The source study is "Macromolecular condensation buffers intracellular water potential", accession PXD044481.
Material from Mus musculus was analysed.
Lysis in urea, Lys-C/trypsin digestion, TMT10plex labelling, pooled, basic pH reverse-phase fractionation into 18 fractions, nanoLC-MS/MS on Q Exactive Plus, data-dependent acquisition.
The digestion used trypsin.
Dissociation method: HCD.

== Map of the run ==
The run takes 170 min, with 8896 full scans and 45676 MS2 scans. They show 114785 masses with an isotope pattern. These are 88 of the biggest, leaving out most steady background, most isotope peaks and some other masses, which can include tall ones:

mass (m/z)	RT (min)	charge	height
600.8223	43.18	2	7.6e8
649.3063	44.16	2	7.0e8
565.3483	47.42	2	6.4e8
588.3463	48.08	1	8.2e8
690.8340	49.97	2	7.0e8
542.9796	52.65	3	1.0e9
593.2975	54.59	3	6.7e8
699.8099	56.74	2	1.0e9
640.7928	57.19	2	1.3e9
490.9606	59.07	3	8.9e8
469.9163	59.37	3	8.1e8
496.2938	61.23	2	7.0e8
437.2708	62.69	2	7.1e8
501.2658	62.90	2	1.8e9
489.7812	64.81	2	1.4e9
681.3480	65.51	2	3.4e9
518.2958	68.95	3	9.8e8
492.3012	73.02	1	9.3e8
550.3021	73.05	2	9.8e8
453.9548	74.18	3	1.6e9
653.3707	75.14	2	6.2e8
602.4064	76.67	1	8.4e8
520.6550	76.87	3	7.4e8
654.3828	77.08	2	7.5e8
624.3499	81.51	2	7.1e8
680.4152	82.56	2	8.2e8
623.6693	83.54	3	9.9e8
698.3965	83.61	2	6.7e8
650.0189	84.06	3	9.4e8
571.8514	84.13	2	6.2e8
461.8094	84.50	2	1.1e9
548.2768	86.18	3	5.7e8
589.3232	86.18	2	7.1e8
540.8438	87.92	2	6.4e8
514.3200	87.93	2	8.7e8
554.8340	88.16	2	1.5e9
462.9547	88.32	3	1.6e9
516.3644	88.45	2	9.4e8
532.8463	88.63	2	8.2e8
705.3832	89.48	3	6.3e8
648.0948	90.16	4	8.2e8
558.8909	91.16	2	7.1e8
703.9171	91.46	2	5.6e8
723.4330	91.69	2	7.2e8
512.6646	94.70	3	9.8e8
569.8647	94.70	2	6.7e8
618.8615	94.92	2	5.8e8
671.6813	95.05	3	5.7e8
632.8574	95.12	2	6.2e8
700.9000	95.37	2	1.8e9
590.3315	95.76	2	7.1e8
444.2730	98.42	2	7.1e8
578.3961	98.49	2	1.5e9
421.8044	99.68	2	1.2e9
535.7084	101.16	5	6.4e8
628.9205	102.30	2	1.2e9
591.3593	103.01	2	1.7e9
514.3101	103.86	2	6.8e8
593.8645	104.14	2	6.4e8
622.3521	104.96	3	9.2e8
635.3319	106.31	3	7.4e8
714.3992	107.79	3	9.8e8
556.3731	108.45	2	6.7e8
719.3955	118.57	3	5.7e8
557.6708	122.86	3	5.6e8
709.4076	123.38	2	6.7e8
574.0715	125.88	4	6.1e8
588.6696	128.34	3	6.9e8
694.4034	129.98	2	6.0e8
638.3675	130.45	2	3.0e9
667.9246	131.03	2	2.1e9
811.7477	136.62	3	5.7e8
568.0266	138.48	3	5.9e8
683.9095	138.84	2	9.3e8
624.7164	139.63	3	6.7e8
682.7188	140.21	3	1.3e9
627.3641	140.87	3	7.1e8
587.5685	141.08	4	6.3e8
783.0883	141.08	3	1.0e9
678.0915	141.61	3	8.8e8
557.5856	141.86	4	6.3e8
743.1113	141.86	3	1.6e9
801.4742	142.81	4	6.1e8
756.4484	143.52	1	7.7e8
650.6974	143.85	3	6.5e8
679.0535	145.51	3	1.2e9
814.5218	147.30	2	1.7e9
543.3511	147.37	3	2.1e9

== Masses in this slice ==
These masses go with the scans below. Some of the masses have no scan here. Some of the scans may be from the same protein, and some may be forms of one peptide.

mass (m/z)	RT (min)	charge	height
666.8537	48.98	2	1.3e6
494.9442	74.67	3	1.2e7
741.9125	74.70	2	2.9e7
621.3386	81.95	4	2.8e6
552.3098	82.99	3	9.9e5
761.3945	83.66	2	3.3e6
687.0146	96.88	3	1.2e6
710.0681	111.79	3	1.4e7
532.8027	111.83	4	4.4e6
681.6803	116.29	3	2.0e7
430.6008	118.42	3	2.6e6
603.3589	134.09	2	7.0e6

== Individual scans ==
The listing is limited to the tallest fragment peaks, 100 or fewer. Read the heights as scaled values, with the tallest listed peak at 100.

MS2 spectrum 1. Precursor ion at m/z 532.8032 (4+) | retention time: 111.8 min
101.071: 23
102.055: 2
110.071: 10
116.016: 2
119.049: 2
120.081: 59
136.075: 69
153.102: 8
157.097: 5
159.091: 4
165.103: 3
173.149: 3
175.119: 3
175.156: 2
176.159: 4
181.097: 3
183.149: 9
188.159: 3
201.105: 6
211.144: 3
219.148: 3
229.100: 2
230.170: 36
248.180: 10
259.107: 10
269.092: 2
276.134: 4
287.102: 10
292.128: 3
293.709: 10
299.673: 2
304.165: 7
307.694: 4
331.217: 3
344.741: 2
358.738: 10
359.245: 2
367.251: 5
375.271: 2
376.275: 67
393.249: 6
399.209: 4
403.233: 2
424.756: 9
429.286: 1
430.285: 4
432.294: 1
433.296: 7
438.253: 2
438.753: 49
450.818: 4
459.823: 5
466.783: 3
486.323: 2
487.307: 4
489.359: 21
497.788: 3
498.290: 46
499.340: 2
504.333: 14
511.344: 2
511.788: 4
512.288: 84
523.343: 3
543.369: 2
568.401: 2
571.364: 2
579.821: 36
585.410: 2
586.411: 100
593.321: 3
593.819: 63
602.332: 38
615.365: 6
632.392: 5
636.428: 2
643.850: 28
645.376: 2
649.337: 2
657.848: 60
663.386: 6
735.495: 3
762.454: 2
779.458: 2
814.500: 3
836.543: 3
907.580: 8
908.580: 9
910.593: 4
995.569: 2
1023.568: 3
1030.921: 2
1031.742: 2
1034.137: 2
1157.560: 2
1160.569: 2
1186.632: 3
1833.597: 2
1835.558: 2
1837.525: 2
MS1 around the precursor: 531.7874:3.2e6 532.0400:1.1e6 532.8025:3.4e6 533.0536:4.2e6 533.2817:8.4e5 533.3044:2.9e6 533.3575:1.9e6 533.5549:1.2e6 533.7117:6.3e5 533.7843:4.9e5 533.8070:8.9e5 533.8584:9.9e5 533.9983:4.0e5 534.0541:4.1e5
Marked peaks: 376.275: y1; 489.359: y2; 586.411: y3; 293.709: y3^2+; 814.500: y5; 358.738: b2^2+; 438.753: b3^2+; 1023.568: b4; 512.288: b4^2+; 1186.632: b5; 593.819: b5^2+; 657.848: b6^2+; 359.245: y1-NH3; 568.401: y3-H2O; 649.337: b6-NH3^2+; 995.569: a4; 183.149: int PL-CO; 201.105: int PM-CO; 211.144: int PL; 229.100: int PM; 292.128: int YQ; 101.071: immonium Q; 102.055: immonium E; 120.081: immonium F; 136.075: immonium Y; 230.170: intact tag
Rank 1: [TMT6plex]-K[TMT6plex]EC[Carbamidomethyl]FYQPMPLK[TMT6plex]
Confidence in the match: 0.99
Protein: Transmembrane emp24 domain-containing protein 5 (Tmed5, Q9CXE7)

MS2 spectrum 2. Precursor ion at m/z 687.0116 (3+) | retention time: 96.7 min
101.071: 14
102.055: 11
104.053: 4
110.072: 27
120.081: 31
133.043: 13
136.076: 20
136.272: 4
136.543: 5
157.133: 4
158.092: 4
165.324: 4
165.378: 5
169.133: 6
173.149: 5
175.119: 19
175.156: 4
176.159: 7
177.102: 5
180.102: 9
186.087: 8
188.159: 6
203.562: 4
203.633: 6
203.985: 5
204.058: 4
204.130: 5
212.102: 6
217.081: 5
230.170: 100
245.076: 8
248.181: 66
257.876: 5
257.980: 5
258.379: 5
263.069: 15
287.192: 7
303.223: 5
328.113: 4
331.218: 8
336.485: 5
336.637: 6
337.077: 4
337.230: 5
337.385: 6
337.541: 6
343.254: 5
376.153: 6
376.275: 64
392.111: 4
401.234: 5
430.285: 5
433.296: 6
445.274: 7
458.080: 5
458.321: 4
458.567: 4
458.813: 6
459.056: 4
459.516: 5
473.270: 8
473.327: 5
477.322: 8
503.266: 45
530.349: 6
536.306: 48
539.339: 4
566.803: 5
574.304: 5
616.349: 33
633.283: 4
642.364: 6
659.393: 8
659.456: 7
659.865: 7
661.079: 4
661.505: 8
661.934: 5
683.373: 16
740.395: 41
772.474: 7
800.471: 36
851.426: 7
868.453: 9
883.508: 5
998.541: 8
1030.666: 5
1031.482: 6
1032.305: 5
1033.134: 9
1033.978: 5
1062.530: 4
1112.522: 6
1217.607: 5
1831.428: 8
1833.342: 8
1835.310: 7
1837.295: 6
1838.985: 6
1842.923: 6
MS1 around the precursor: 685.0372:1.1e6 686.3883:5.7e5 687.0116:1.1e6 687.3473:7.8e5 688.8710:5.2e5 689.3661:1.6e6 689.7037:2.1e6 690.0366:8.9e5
Marked peaks: 376.275: y1; 536.306: y2; 683.373: y3; 740.395: y4; 868.453: y5; 1112.522: y7; 331.218: b1; 503.266: b3; 616.349: b4; 800.471: b6; 1062.530: b8; 851.426: y5-NH3; 883.508: b7-CH4SO; 303.223: a1; 772.474: a6; 376.153: int LM[Oxidation]D; 392.111: int M[Oxidation]DE; 101.071: immonium Q; 102.055: immonium E; 104.053: immonium M; 120.081: immonium F; 133.043: immonium C(cam); 230.170: intact tag
Rank 1: [TMT6plex]-TGDIALM[Oxidation]DEQGFC[Carbamidomethyl]K[TMT6plex]
Confidence in the match: 0.99
Protein: Medium-chain acyl-CoA ligase ACSF2, mitochondrial (Acsf2, Q8VCW8)

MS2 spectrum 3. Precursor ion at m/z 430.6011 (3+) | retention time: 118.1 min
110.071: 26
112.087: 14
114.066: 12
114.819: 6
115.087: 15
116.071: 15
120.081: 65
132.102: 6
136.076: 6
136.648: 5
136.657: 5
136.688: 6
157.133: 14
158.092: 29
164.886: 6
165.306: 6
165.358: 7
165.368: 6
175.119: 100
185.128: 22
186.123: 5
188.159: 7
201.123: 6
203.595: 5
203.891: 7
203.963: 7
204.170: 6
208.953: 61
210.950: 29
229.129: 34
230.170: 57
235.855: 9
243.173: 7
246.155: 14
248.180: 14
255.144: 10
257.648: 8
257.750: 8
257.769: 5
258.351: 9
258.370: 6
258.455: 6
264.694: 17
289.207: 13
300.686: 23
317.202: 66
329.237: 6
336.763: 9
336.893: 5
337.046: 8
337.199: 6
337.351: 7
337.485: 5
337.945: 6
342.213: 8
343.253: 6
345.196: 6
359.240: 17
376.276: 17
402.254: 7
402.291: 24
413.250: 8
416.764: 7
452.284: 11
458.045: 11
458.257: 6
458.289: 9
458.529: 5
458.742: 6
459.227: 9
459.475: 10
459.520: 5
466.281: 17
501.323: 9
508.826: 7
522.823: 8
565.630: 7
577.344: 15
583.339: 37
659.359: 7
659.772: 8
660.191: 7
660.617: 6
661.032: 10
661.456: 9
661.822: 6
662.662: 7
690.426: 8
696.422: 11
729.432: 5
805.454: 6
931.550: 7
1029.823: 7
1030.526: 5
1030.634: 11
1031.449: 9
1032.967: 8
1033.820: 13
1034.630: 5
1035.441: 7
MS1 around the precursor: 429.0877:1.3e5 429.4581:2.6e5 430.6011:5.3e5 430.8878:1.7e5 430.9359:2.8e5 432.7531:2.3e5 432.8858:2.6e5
Marked peaks: 175.119: y1; 246.155: y2; 359.240: y3; 577.344: y5; 690.426: y6; 805.454: y7; 329.237: b1; 243.173: b2^2+; 300.686: b3^2+; 931.550: b6; 466.281: b6^2+; 522.823: b7^2+; 158.092: y1-NH3; 229.129: y2-NH3; 342.213: y3-NH3; 413.250: y4-NH3; 583.339: b3-NH3; 696.422: b4-NH3; 112.087: immonium R-NH3; 120.081: immonium F; 230.170: intact tag
Rank 1: [TMT6plex]-VRDLFALAR
Confidence in the match: 0.99
Protein: Mitochondrial inner membrane m-AAA protease component AFG3L2 (Afg3l2, Q8JZQ2)

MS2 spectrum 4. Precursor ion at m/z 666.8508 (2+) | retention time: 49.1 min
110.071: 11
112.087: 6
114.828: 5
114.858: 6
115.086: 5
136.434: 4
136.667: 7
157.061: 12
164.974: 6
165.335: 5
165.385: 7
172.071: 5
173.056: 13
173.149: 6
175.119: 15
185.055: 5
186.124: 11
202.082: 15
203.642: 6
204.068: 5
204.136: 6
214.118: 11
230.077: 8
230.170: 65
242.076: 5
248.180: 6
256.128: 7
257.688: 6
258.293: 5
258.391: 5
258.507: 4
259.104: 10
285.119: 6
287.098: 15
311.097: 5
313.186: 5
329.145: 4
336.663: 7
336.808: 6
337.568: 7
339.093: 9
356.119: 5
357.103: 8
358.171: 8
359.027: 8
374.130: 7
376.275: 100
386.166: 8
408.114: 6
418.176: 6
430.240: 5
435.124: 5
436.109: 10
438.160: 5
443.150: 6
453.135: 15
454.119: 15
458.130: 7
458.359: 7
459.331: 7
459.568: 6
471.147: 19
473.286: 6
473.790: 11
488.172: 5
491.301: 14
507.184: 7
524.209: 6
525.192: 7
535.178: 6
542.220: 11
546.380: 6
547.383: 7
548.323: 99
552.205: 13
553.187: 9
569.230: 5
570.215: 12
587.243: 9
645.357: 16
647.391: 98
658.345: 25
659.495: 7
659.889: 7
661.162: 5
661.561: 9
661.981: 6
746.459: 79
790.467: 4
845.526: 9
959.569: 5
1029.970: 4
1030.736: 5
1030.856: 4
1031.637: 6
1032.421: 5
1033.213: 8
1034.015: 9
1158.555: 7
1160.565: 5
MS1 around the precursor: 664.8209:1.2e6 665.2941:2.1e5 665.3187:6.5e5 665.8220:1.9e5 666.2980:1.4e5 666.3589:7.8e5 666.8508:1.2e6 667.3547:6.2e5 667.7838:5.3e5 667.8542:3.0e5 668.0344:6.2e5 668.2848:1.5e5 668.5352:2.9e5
Marked peaks: 376.275: y1; 491.301: y2; 548.323: y3; 647.391: y4; 746.459: y5; 845.526: y6; 959.569: y7; 202.082: b2; 259.104: b3; 374.130: b4; 488.172: b5; 587.243: b6; 473.286: y2-H2O; 185.055: b2-NH3; 242.076: b3-NH3; 356.119: b4-H2O; 357.103: b4-NH3; 471.147: b5-NH3; 569.230: b6-H2O; 570.215: b6-NH3; 172.071: int NG; 173.056: int GD; 186.124: int NV-CO; 214.118: int NV; 230.077: int DN; 287.098: int NGD; 313.186: int NVV; 329.145: int DNV; 386.166: int GDNV; 230.170: intact tag
Rank 1: SNGDNVVVGDK[TMT6plex]
Confidence in the match: 0.99
Protein: Inositol 1,4,5-trisphosphate-gated calcium channel ITPR3 (Itpr3, P70227)

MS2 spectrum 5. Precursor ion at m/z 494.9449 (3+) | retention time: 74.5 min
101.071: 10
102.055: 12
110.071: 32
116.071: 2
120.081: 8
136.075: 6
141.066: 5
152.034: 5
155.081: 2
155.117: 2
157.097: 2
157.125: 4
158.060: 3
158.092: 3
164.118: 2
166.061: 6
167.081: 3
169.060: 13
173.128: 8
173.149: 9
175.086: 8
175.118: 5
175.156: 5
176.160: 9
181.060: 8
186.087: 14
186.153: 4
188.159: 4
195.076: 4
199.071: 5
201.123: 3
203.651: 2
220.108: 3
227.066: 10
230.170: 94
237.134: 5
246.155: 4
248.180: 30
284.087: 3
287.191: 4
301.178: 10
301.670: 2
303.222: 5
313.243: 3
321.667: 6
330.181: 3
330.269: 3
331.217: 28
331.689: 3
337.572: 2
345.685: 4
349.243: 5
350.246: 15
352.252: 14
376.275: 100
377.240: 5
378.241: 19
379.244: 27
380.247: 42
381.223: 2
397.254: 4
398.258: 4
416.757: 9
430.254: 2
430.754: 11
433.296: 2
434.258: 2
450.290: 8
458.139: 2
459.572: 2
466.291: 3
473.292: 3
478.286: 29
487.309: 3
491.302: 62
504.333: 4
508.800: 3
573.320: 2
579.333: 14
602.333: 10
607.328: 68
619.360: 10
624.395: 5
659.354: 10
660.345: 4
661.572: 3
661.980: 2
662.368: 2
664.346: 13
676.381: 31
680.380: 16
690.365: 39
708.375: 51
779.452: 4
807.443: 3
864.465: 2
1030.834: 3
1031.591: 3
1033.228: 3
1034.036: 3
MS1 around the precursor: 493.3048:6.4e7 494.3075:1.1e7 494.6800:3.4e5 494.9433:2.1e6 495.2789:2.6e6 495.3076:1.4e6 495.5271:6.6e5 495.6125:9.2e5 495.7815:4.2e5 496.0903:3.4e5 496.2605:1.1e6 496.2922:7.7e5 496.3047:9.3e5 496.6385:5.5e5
Marked peaks: 376.275: y1; 491.302: y2; 246.155: y2^2+; 619.360: y3; 676.381: y4; 331.217: b1; 478.286: b2; 607.328: b3; 708.375: b4; 807.443: b5; 864.465: b6; 473.292: y2-H2O; 602.333: y3-NH3; 301.178: y3-H2O^2+; 301.670: y3-NH3^2+; 659.354: y4-NH3; 330.181: y4-NH3^2+; 690.365: b4-H2O; 303.222: a1; 450.290: a2; 579.333: a3; 680.380: a4; 779.452: a5; 157.097: int VG; 158.092: int GQ-CO; 173.128: int TV-CO; 186.087: int GQ; 201.123: int TV; 101.071: immonium Q; 102.055: immonium E; 120.081: immonium F; 230.170: intact tag
Rank 1: [TMT6plex]-TFETVGQDK[TMT6plex]
Confidence in the match: 0.99
Protein: Medium-chain acyl-CoA ligase ACSF2, mitochondrial (Acsf2, Q8VCW8)

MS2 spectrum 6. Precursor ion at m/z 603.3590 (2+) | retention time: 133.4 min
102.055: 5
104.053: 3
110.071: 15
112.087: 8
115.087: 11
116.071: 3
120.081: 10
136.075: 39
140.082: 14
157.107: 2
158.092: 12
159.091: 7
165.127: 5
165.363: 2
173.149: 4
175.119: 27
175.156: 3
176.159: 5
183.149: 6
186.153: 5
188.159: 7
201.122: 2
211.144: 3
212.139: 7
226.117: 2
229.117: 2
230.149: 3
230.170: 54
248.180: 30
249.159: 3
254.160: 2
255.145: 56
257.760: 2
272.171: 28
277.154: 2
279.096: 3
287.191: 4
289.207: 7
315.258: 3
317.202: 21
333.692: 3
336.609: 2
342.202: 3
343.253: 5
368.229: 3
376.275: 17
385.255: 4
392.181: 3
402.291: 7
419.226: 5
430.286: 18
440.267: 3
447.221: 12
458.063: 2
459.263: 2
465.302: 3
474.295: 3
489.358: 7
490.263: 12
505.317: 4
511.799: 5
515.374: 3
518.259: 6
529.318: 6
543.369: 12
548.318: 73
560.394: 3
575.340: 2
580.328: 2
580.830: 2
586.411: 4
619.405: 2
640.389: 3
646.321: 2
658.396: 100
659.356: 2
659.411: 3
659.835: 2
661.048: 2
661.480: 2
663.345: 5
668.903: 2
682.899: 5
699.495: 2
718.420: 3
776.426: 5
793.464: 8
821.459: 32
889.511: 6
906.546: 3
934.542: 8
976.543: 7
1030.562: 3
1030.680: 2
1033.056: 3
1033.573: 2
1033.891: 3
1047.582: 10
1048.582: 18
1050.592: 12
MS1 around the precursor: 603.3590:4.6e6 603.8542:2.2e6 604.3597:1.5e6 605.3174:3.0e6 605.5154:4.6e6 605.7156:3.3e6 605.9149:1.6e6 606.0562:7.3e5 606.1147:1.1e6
Marked peaks: 175.119: y1; 272.171: y2; 385.255: y3; 548.318: y4; 663.345: y5; 776.426: y6; 889.511: y7; 317.202: b1; 430.286: b2; 543.369: b3; 658.396: b4; 821.459: b5; 934.542: b6; 157.107: y1-H2O; 158.092: y1-NH3; 254.160: y2-H2O; 255.145: y2-NH3; 368.229: y3-NH3; 646.321: y5-NH3; 640.389: b4-H2O; 289.207: a1; 402.291: a2; 515.374: a3; 793.464: a5; 906.546: a6; 183.149: int LP-CO; 201.122: int LD-CO; 211.144: int LP; 229.117: int LD; 249.159: int YL-CO; 277.154: int YL; 279.096: int DY; 342.202: int LLD; 392.181: int LDY; 112.087: immonium R-NH3; 136.075: immonium Y; 230.170: intact tag
Rank 1: [TMT6plex]-SLLDYLPR
Confidence in the match: 0.99
Protein: SEC24 homolog C, COPII coat complex component (Sec24c, G3X972)

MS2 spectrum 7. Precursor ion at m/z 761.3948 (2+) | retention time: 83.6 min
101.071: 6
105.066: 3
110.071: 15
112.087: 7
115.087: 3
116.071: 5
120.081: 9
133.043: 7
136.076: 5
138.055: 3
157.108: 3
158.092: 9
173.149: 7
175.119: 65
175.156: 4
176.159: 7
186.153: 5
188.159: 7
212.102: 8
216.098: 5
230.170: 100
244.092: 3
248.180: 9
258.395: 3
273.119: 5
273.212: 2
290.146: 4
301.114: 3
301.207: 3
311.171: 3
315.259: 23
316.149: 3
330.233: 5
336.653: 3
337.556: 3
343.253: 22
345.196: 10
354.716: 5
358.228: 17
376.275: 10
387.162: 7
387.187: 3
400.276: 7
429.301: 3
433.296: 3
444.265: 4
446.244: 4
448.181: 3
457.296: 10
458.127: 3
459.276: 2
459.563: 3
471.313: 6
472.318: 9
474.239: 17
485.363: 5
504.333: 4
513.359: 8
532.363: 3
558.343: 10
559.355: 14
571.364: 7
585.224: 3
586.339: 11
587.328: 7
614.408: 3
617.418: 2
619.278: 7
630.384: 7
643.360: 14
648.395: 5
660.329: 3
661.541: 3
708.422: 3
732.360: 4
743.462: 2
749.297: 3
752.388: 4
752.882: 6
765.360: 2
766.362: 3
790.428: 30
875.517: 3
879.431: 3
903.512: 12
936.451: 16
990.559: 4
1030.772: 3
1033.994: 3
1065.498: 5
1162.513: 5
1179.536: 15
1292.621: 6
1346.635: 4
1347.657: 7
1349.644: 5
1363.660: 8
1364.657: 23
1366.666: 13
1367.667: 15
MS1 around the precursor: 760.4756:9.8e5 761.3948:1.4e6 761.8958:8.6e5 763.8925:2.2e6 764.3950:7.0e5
Marked peaks: 175.119: y1; 290.146: y2; 619.278: y5; 732.360: y6; 879.431: y7; 936.451: y8; 1065.498: y9; 1179.536: y10; 343.253: b1; 457.296: b2; 586.339: b3; 643.360: b4; 790.428: b5; 903.512: b6; 157.108: y1-H2O; 158.092: y1-NH3; 273.119: y2-NH3; 387.162: y3-NH3; 1162.513: y10-NH3; 315.259: a1; 429.301: a2; 558.343: a3; 875.517: a6; 752.388: precursor-H2O^2+; 752.882: precursor-NH3^2+; 301.114: int NEG; 448.181: int NEGF; 101.071: immonium Q; 112.087: immonium R-NH3; 120.081: immonium F; 230.170: intact tag
Rank 1: [TMT6plex]-LNEGFISQNDR
Confidence in the match: 0.99
Protein: Inositol 1,4,5-trisphosphate-gated calcium channel ITPR3 (Itpr3, P70227)

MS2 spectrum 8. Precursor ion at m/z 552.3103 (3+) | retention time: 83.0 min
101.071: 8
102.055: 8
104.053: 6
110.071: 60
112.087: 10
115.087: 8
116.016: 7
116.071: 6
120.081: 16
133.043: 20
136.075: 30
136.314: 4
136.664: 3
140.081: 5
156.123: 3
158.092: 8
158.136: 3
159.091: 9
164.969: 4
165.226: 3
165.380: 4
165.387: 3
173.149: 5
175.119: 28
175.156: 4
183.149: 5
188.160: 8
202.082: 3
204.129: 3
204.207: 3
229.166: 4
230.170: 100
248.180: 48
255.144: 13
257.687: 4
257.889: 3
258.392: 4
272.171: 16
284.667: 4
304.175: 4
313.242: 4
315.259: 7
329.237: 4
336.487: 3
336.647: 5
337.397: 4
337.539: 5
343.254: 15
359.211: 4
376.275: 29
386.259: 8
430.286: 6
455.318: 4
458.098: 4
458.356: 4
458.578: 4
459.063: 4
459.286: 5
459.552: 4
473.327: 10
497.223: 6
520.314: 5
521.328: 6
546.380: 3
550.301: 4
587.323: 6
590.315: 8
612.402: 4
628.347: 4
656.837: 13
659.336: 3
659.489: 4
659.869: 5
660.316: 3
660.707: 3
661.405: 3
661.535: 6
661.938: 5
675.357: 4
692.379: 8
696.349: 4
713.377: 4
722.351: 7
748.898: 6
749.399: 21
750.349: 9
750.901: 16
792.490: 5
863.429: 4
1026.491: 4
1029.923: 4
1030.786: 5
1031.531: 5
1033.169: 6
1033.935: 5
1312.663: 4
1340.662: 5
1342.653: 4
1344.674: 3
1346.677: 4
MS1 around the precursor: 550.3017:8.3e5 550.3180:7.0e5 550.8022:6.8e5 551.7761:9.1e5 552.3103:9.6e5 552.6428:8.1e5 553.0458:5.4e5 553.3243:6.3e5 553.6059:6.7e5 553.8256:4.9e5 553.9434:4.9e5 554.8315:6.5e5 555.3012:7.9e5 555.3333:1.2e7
Marked peaks: 175.119: y1; 272.171: y2; 792.490: y4; 1312.663: y8; 656.837: y8^2+; 343.254: b1; 430.286: b2; 590.315: b3; 750.349: b4; 863.429: b5; 1026.491: b6; 692.379: b7^2+; 158.092: y1-NH3; 255.144: y2-NH3; 612.402: y3-NH3; 315.259: a1; 722.351: a4; 112.087: immonium R-NH3; 133.043: immonium C(cam); 136.075: immonium Y; 230.170: intact tag
Rank 1: [TMT6plex]-LSC[Carbamidomethyl]C[Carbamidomethyl]LYK[TMT6plex]PR
Confidence in the match: 0.99
Protein: ATPase MORC2A (Morc2a, Q69ZX6)

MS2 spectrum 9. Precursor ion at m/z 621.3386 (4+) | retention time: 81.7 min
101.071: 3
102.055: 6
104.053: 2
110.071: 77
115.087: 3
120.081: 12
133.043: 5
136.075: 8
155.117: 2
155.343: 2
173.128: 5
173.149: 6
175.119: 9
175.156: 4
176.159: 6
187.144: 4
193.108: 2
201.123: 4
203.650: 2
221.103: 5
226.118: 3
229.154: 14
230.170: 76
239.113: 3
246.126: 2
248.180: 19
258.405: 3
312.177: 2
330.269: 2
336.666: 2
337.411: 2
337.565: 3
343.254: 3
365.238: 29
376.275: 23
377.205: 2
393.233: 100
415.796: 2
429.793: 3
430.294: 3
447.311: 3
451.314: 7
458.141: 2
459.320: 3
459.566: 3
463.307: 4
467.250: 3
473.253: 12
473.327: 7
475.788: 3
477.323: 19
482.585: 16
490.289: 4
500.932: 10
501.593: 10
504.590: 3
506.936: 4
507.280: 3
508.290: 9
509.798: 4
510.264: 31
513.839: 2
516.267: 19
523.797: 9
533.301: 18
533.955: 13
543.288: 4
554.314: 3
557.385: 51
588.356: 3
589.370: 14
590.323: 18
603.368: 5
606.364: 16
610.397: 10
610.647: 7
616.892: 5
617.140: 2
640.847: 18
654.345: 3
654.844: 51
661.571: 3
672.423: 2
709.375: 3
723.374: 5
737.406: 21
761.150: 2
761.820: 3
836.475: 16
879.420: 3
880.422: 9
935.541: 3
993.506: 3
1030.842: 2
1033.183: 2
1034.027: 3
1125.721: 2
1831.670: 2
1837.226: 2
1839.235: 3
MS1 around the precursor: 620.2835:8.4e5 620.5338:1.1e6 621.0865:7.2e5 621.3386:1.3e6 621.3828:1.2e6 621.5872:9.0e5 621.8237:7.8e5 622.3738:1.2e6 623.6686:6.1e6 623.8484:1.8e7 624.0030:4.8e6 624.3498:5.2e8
Marked peaks: 376.275: y1; 477.323: y2; 606.364: y3; 737.406: y4; 836.475: y5; 935.541: y6; 475.788: b4^2+; 533.301: b5^2+; 590.323: b6^2+; 654.844: b7^2+; 723.374: b8^2+; 482.585: b8^3+; 516.267: b9^3+; 588.356: y3-H2O; 509.798: y7-H2O^2+; 102.055: immonium E; 104.053: immonium M; 110.071: immonium H; 120.081: immonium F; 230.170: intact tag
Rank 1: [TMT6plex]-SK[TMT6plex]FEDNEHTVVMETK[TMT6plex] via the M+1 peak
Confidence in the match: 0.99
Protein: Inositol 1,4,5-trisphosphate-gated calcium channel ITPR3 (Itpr3, P70227)

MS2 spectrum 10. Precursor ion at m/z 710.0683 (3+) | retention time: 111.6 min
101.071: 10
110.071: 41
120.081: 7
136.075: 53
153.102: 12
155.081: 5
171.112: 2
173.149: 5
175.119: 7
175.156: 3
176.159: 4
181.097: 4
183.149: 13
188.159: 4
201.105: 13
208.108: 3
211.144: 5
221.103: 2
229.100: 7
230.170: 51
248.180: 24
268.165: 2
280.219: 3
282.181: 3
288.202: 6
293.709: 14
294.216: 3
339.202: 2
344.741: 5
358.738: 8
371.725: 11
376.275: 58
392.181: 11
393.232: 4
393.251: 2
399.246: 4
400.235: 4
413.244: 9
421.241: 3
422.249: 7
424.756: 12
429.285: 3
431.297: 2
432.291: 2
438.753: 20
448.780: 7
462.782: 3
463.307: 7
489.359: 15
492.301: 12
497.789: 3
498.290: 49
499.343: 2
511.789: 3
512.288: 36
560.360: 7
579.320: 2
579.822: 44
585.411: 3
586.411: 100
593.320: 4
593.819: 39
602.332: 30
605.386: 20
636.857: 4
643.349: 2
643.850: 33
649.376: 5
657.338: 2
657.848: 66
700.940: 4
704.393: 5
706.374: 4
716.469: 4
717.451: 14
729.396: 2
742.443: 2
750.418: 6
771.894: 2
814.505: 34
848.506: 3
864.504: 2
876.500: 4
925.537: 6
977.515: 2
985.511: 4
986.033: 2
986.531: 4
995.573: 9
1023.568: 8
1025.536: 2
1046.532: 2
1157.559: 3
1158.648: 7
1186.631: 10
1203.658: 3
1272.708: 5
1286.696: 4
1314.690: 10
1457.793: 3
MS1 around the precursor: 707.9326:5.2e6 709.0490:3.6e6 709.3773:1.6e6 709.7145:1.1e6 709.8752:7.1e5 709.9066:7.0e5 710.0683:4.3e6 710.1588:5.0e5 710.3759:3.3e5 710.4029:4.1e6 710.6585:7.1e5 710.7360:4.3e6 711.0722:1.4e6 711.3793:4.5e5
The same neutral mass as scan 1, in a different charge state and at about the same time. The peaks in common include scan 1's b5, b5^2+, b6^2+, y1, y2, y3, y3^2+ and y5.
Marked peaks: 376.275: y1; 489.359: y2; 586.411: y3; 293.709: y3^2+; 717.451: y4; 814.505: y5; 294.216: b1^2+; 716.469: b2; 358.738: b2^2+; 876.500: b3; 438.753: b3^2+; 1023.568: b4; 512.288: b4^2+; 1186.631: b5; 593.819: b5^2+; 1314.690: b6; 657.848: b6^2+; 706.374: b7^2+; 771.894: b8^2+; 399.246: y5-NH3^2+; 925.537: y6-NH3; 848.506: a3; 995.573: a4; 1286.696: a6; 704.393: precursor-NH3^3+; 183.149: int PL-CO; 201.105: int PM-CO; 211.144: int PL; 229.100: int PM; 101.071: immonium Q; 120.081: immonium F; 136.075: immonium Y; 230.170: intact tag
Rank 1: [TMT6plex]-K[TMT6plex]EC[Carbamidomethyl]FYQPMPLK[TMT6plex]
Confidence in the match: 0.99
Protein: Transmembrane emp24 domain-containing protein 5 (Tmed5, Q9CXE7)

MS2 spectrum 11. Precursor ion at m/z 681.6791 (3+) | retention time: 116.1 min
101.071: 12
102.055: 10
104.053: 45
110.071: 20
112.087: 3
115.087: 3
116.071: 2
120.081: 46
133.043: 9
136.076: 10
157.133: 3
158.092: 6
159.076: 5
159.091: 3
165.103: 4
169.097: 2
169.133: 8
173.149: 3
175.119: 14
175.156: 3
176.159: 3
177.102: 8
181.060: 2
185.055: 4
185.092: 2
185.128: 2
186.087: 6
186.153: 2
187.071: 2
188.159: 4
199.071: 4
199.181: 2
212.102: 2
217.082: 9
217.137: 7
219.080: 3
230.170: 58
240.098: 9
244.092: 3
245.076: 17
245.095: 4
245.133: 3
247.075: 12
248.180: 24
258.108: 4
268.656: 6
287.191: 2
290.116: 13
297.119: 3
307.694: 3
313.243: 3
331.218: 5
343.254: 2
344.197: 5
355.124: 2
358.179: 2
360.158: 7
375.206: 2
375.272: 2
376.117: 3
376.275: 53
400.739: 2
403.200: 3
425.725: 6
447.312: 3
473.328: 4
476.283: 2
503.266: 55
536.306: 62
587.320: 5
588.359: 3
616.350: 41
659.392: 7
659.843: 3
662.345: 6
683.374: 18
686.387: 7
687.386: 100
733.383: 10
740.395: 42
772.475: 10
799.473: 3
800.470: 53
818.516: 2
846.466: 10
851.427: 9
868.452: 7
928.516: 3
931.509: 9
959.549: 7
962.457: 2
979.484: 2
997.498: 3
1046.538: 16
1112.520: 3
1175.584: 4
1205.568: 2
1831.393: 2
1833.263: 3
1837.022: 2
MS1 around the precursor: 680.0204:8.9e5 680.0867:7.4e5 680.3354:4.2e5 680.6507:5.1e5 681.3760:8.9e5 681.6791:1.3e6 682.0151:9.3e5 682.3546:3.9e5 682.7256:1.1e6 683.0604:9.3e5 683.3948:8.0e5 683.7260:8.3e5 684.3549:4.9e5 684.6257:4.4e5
Relative to scan 2, the neutral mass is about 16.00 Da lighter. Recurring here: that scan's b4, b6, y1, y2, y3, y4, y5 and y7. Shifted by that mass: scan 2's b8 to 1046.538.
Marked peaks: 376.275: y1; 536.306: y2; 268.656: y2^2+; 683.374: y3; 740.395: y4; 868.452: y5; 997.498: y6; 1112.520: y7; 331.218: b1; 503.266: b3; 616.350: b4; 687.386: b5; 800.470: b6; 931.509: b7; 1046.538: b8; 1175.584: b9; 851.427: y5-NH3; 979.484: y6-H2O; 659.392: a5; 772.475: a6; 157.133: int IA-CO; 158.092: int QG-CO; 185.128: int IA; 186.087: int QG; 217.082: int DE-CO; 217.137: int LM-CO; 219.080: int MD-CO; 240.098: int EQ-H2O; 245.076: int DE; 245.133: int LM; 247.075: int MD; 258.108: int EQ; 360.158: int LMD; 376.117: int MDE; 101.071: immonium Q; 102.055: immonium E; 104.053: immonium M; 120.081: immonium F; 133.043: immonium C(cam); 230.170: intact tag
Rank 1: [TMT6plex]-TGDIALMDEQGFC[Carbamidomethyl]K[TMT6plex]
Confidence in the match: 0.99
Protein: Medium-chain acyl-CoA ligase ACSF2, mitochondrial (Acsf2, Q8VCW8)

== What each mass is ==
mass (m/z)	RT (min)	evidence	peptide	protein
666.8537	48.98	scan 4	SNGDNVVVGDK[TMT6plex]	Itpr3
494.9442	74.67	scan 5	[TMT6plex]-TFETVGQDK[TMT6plex]	Acsf2
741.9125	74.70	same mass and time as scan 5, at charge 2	[TMT6plex]-TFETVGQDK[TMT6plex]	Acsf2
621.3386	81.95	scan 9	[TMT6plex]-SK[TMT6plex]FEDNEHTVVMETK[TMT6plex] via the M+1 peak	Itpr3
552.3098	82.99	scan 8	[TMT6plex]-LSC[Carbamidomethyl]C[Carbamidomethyl]LYK[TMT6plex]PR	Morc2a
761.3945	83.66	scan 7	[TMT6plex]-LNEGFISQNDR	Itpr3
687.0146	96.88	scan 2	[TMT6plex]-TGDIALM[Oxidation]DEQGFC[Carbamidomethyl]K[TMT6plex]	Acsf2
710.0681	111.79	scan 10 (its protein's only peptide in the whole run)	[TMT6plex]-K[TMT6plex]EC[Carbamidomethyl]FYQPMPLK[TMT6plex]	Tmed5 (rests on one peptide)
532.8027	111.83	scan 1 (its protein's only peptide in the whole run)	[TMT6plex]-K[TMT6plex]EC[Carbamidomethyl]FYQPMPLK[TMT6plex]	Tmed5 (rests on one peptide)
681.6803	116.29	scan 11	[TMT6plex]-TGDIALMDEQGFC[Carbamidomethyl]K[TMT6plex]	Acsf2
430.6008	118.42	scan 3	[TMT6plex]-VRDLFALAR	Afg3l2
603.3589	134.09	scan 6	[TMT6plex]-SLLDYLPR	Sec24c

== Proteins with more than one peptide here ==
- Scans 2, 5 and 11: 2 peptides of Medium-chain acyl-CoA ligase ACSF2, mitochondrial (Acsf2, Q8VCW8). These scans cover residues 479-487 and 491-504 of its 615 residues.
- Scans 4, 7 and 9: 3 peptides of Inositol 1,4,5-trisphosphate-gated calcium channel ITPR3 (Itpr3, P70227). These scans cover residues 172-182, 459-469 and 954-968 of its 2670 residues.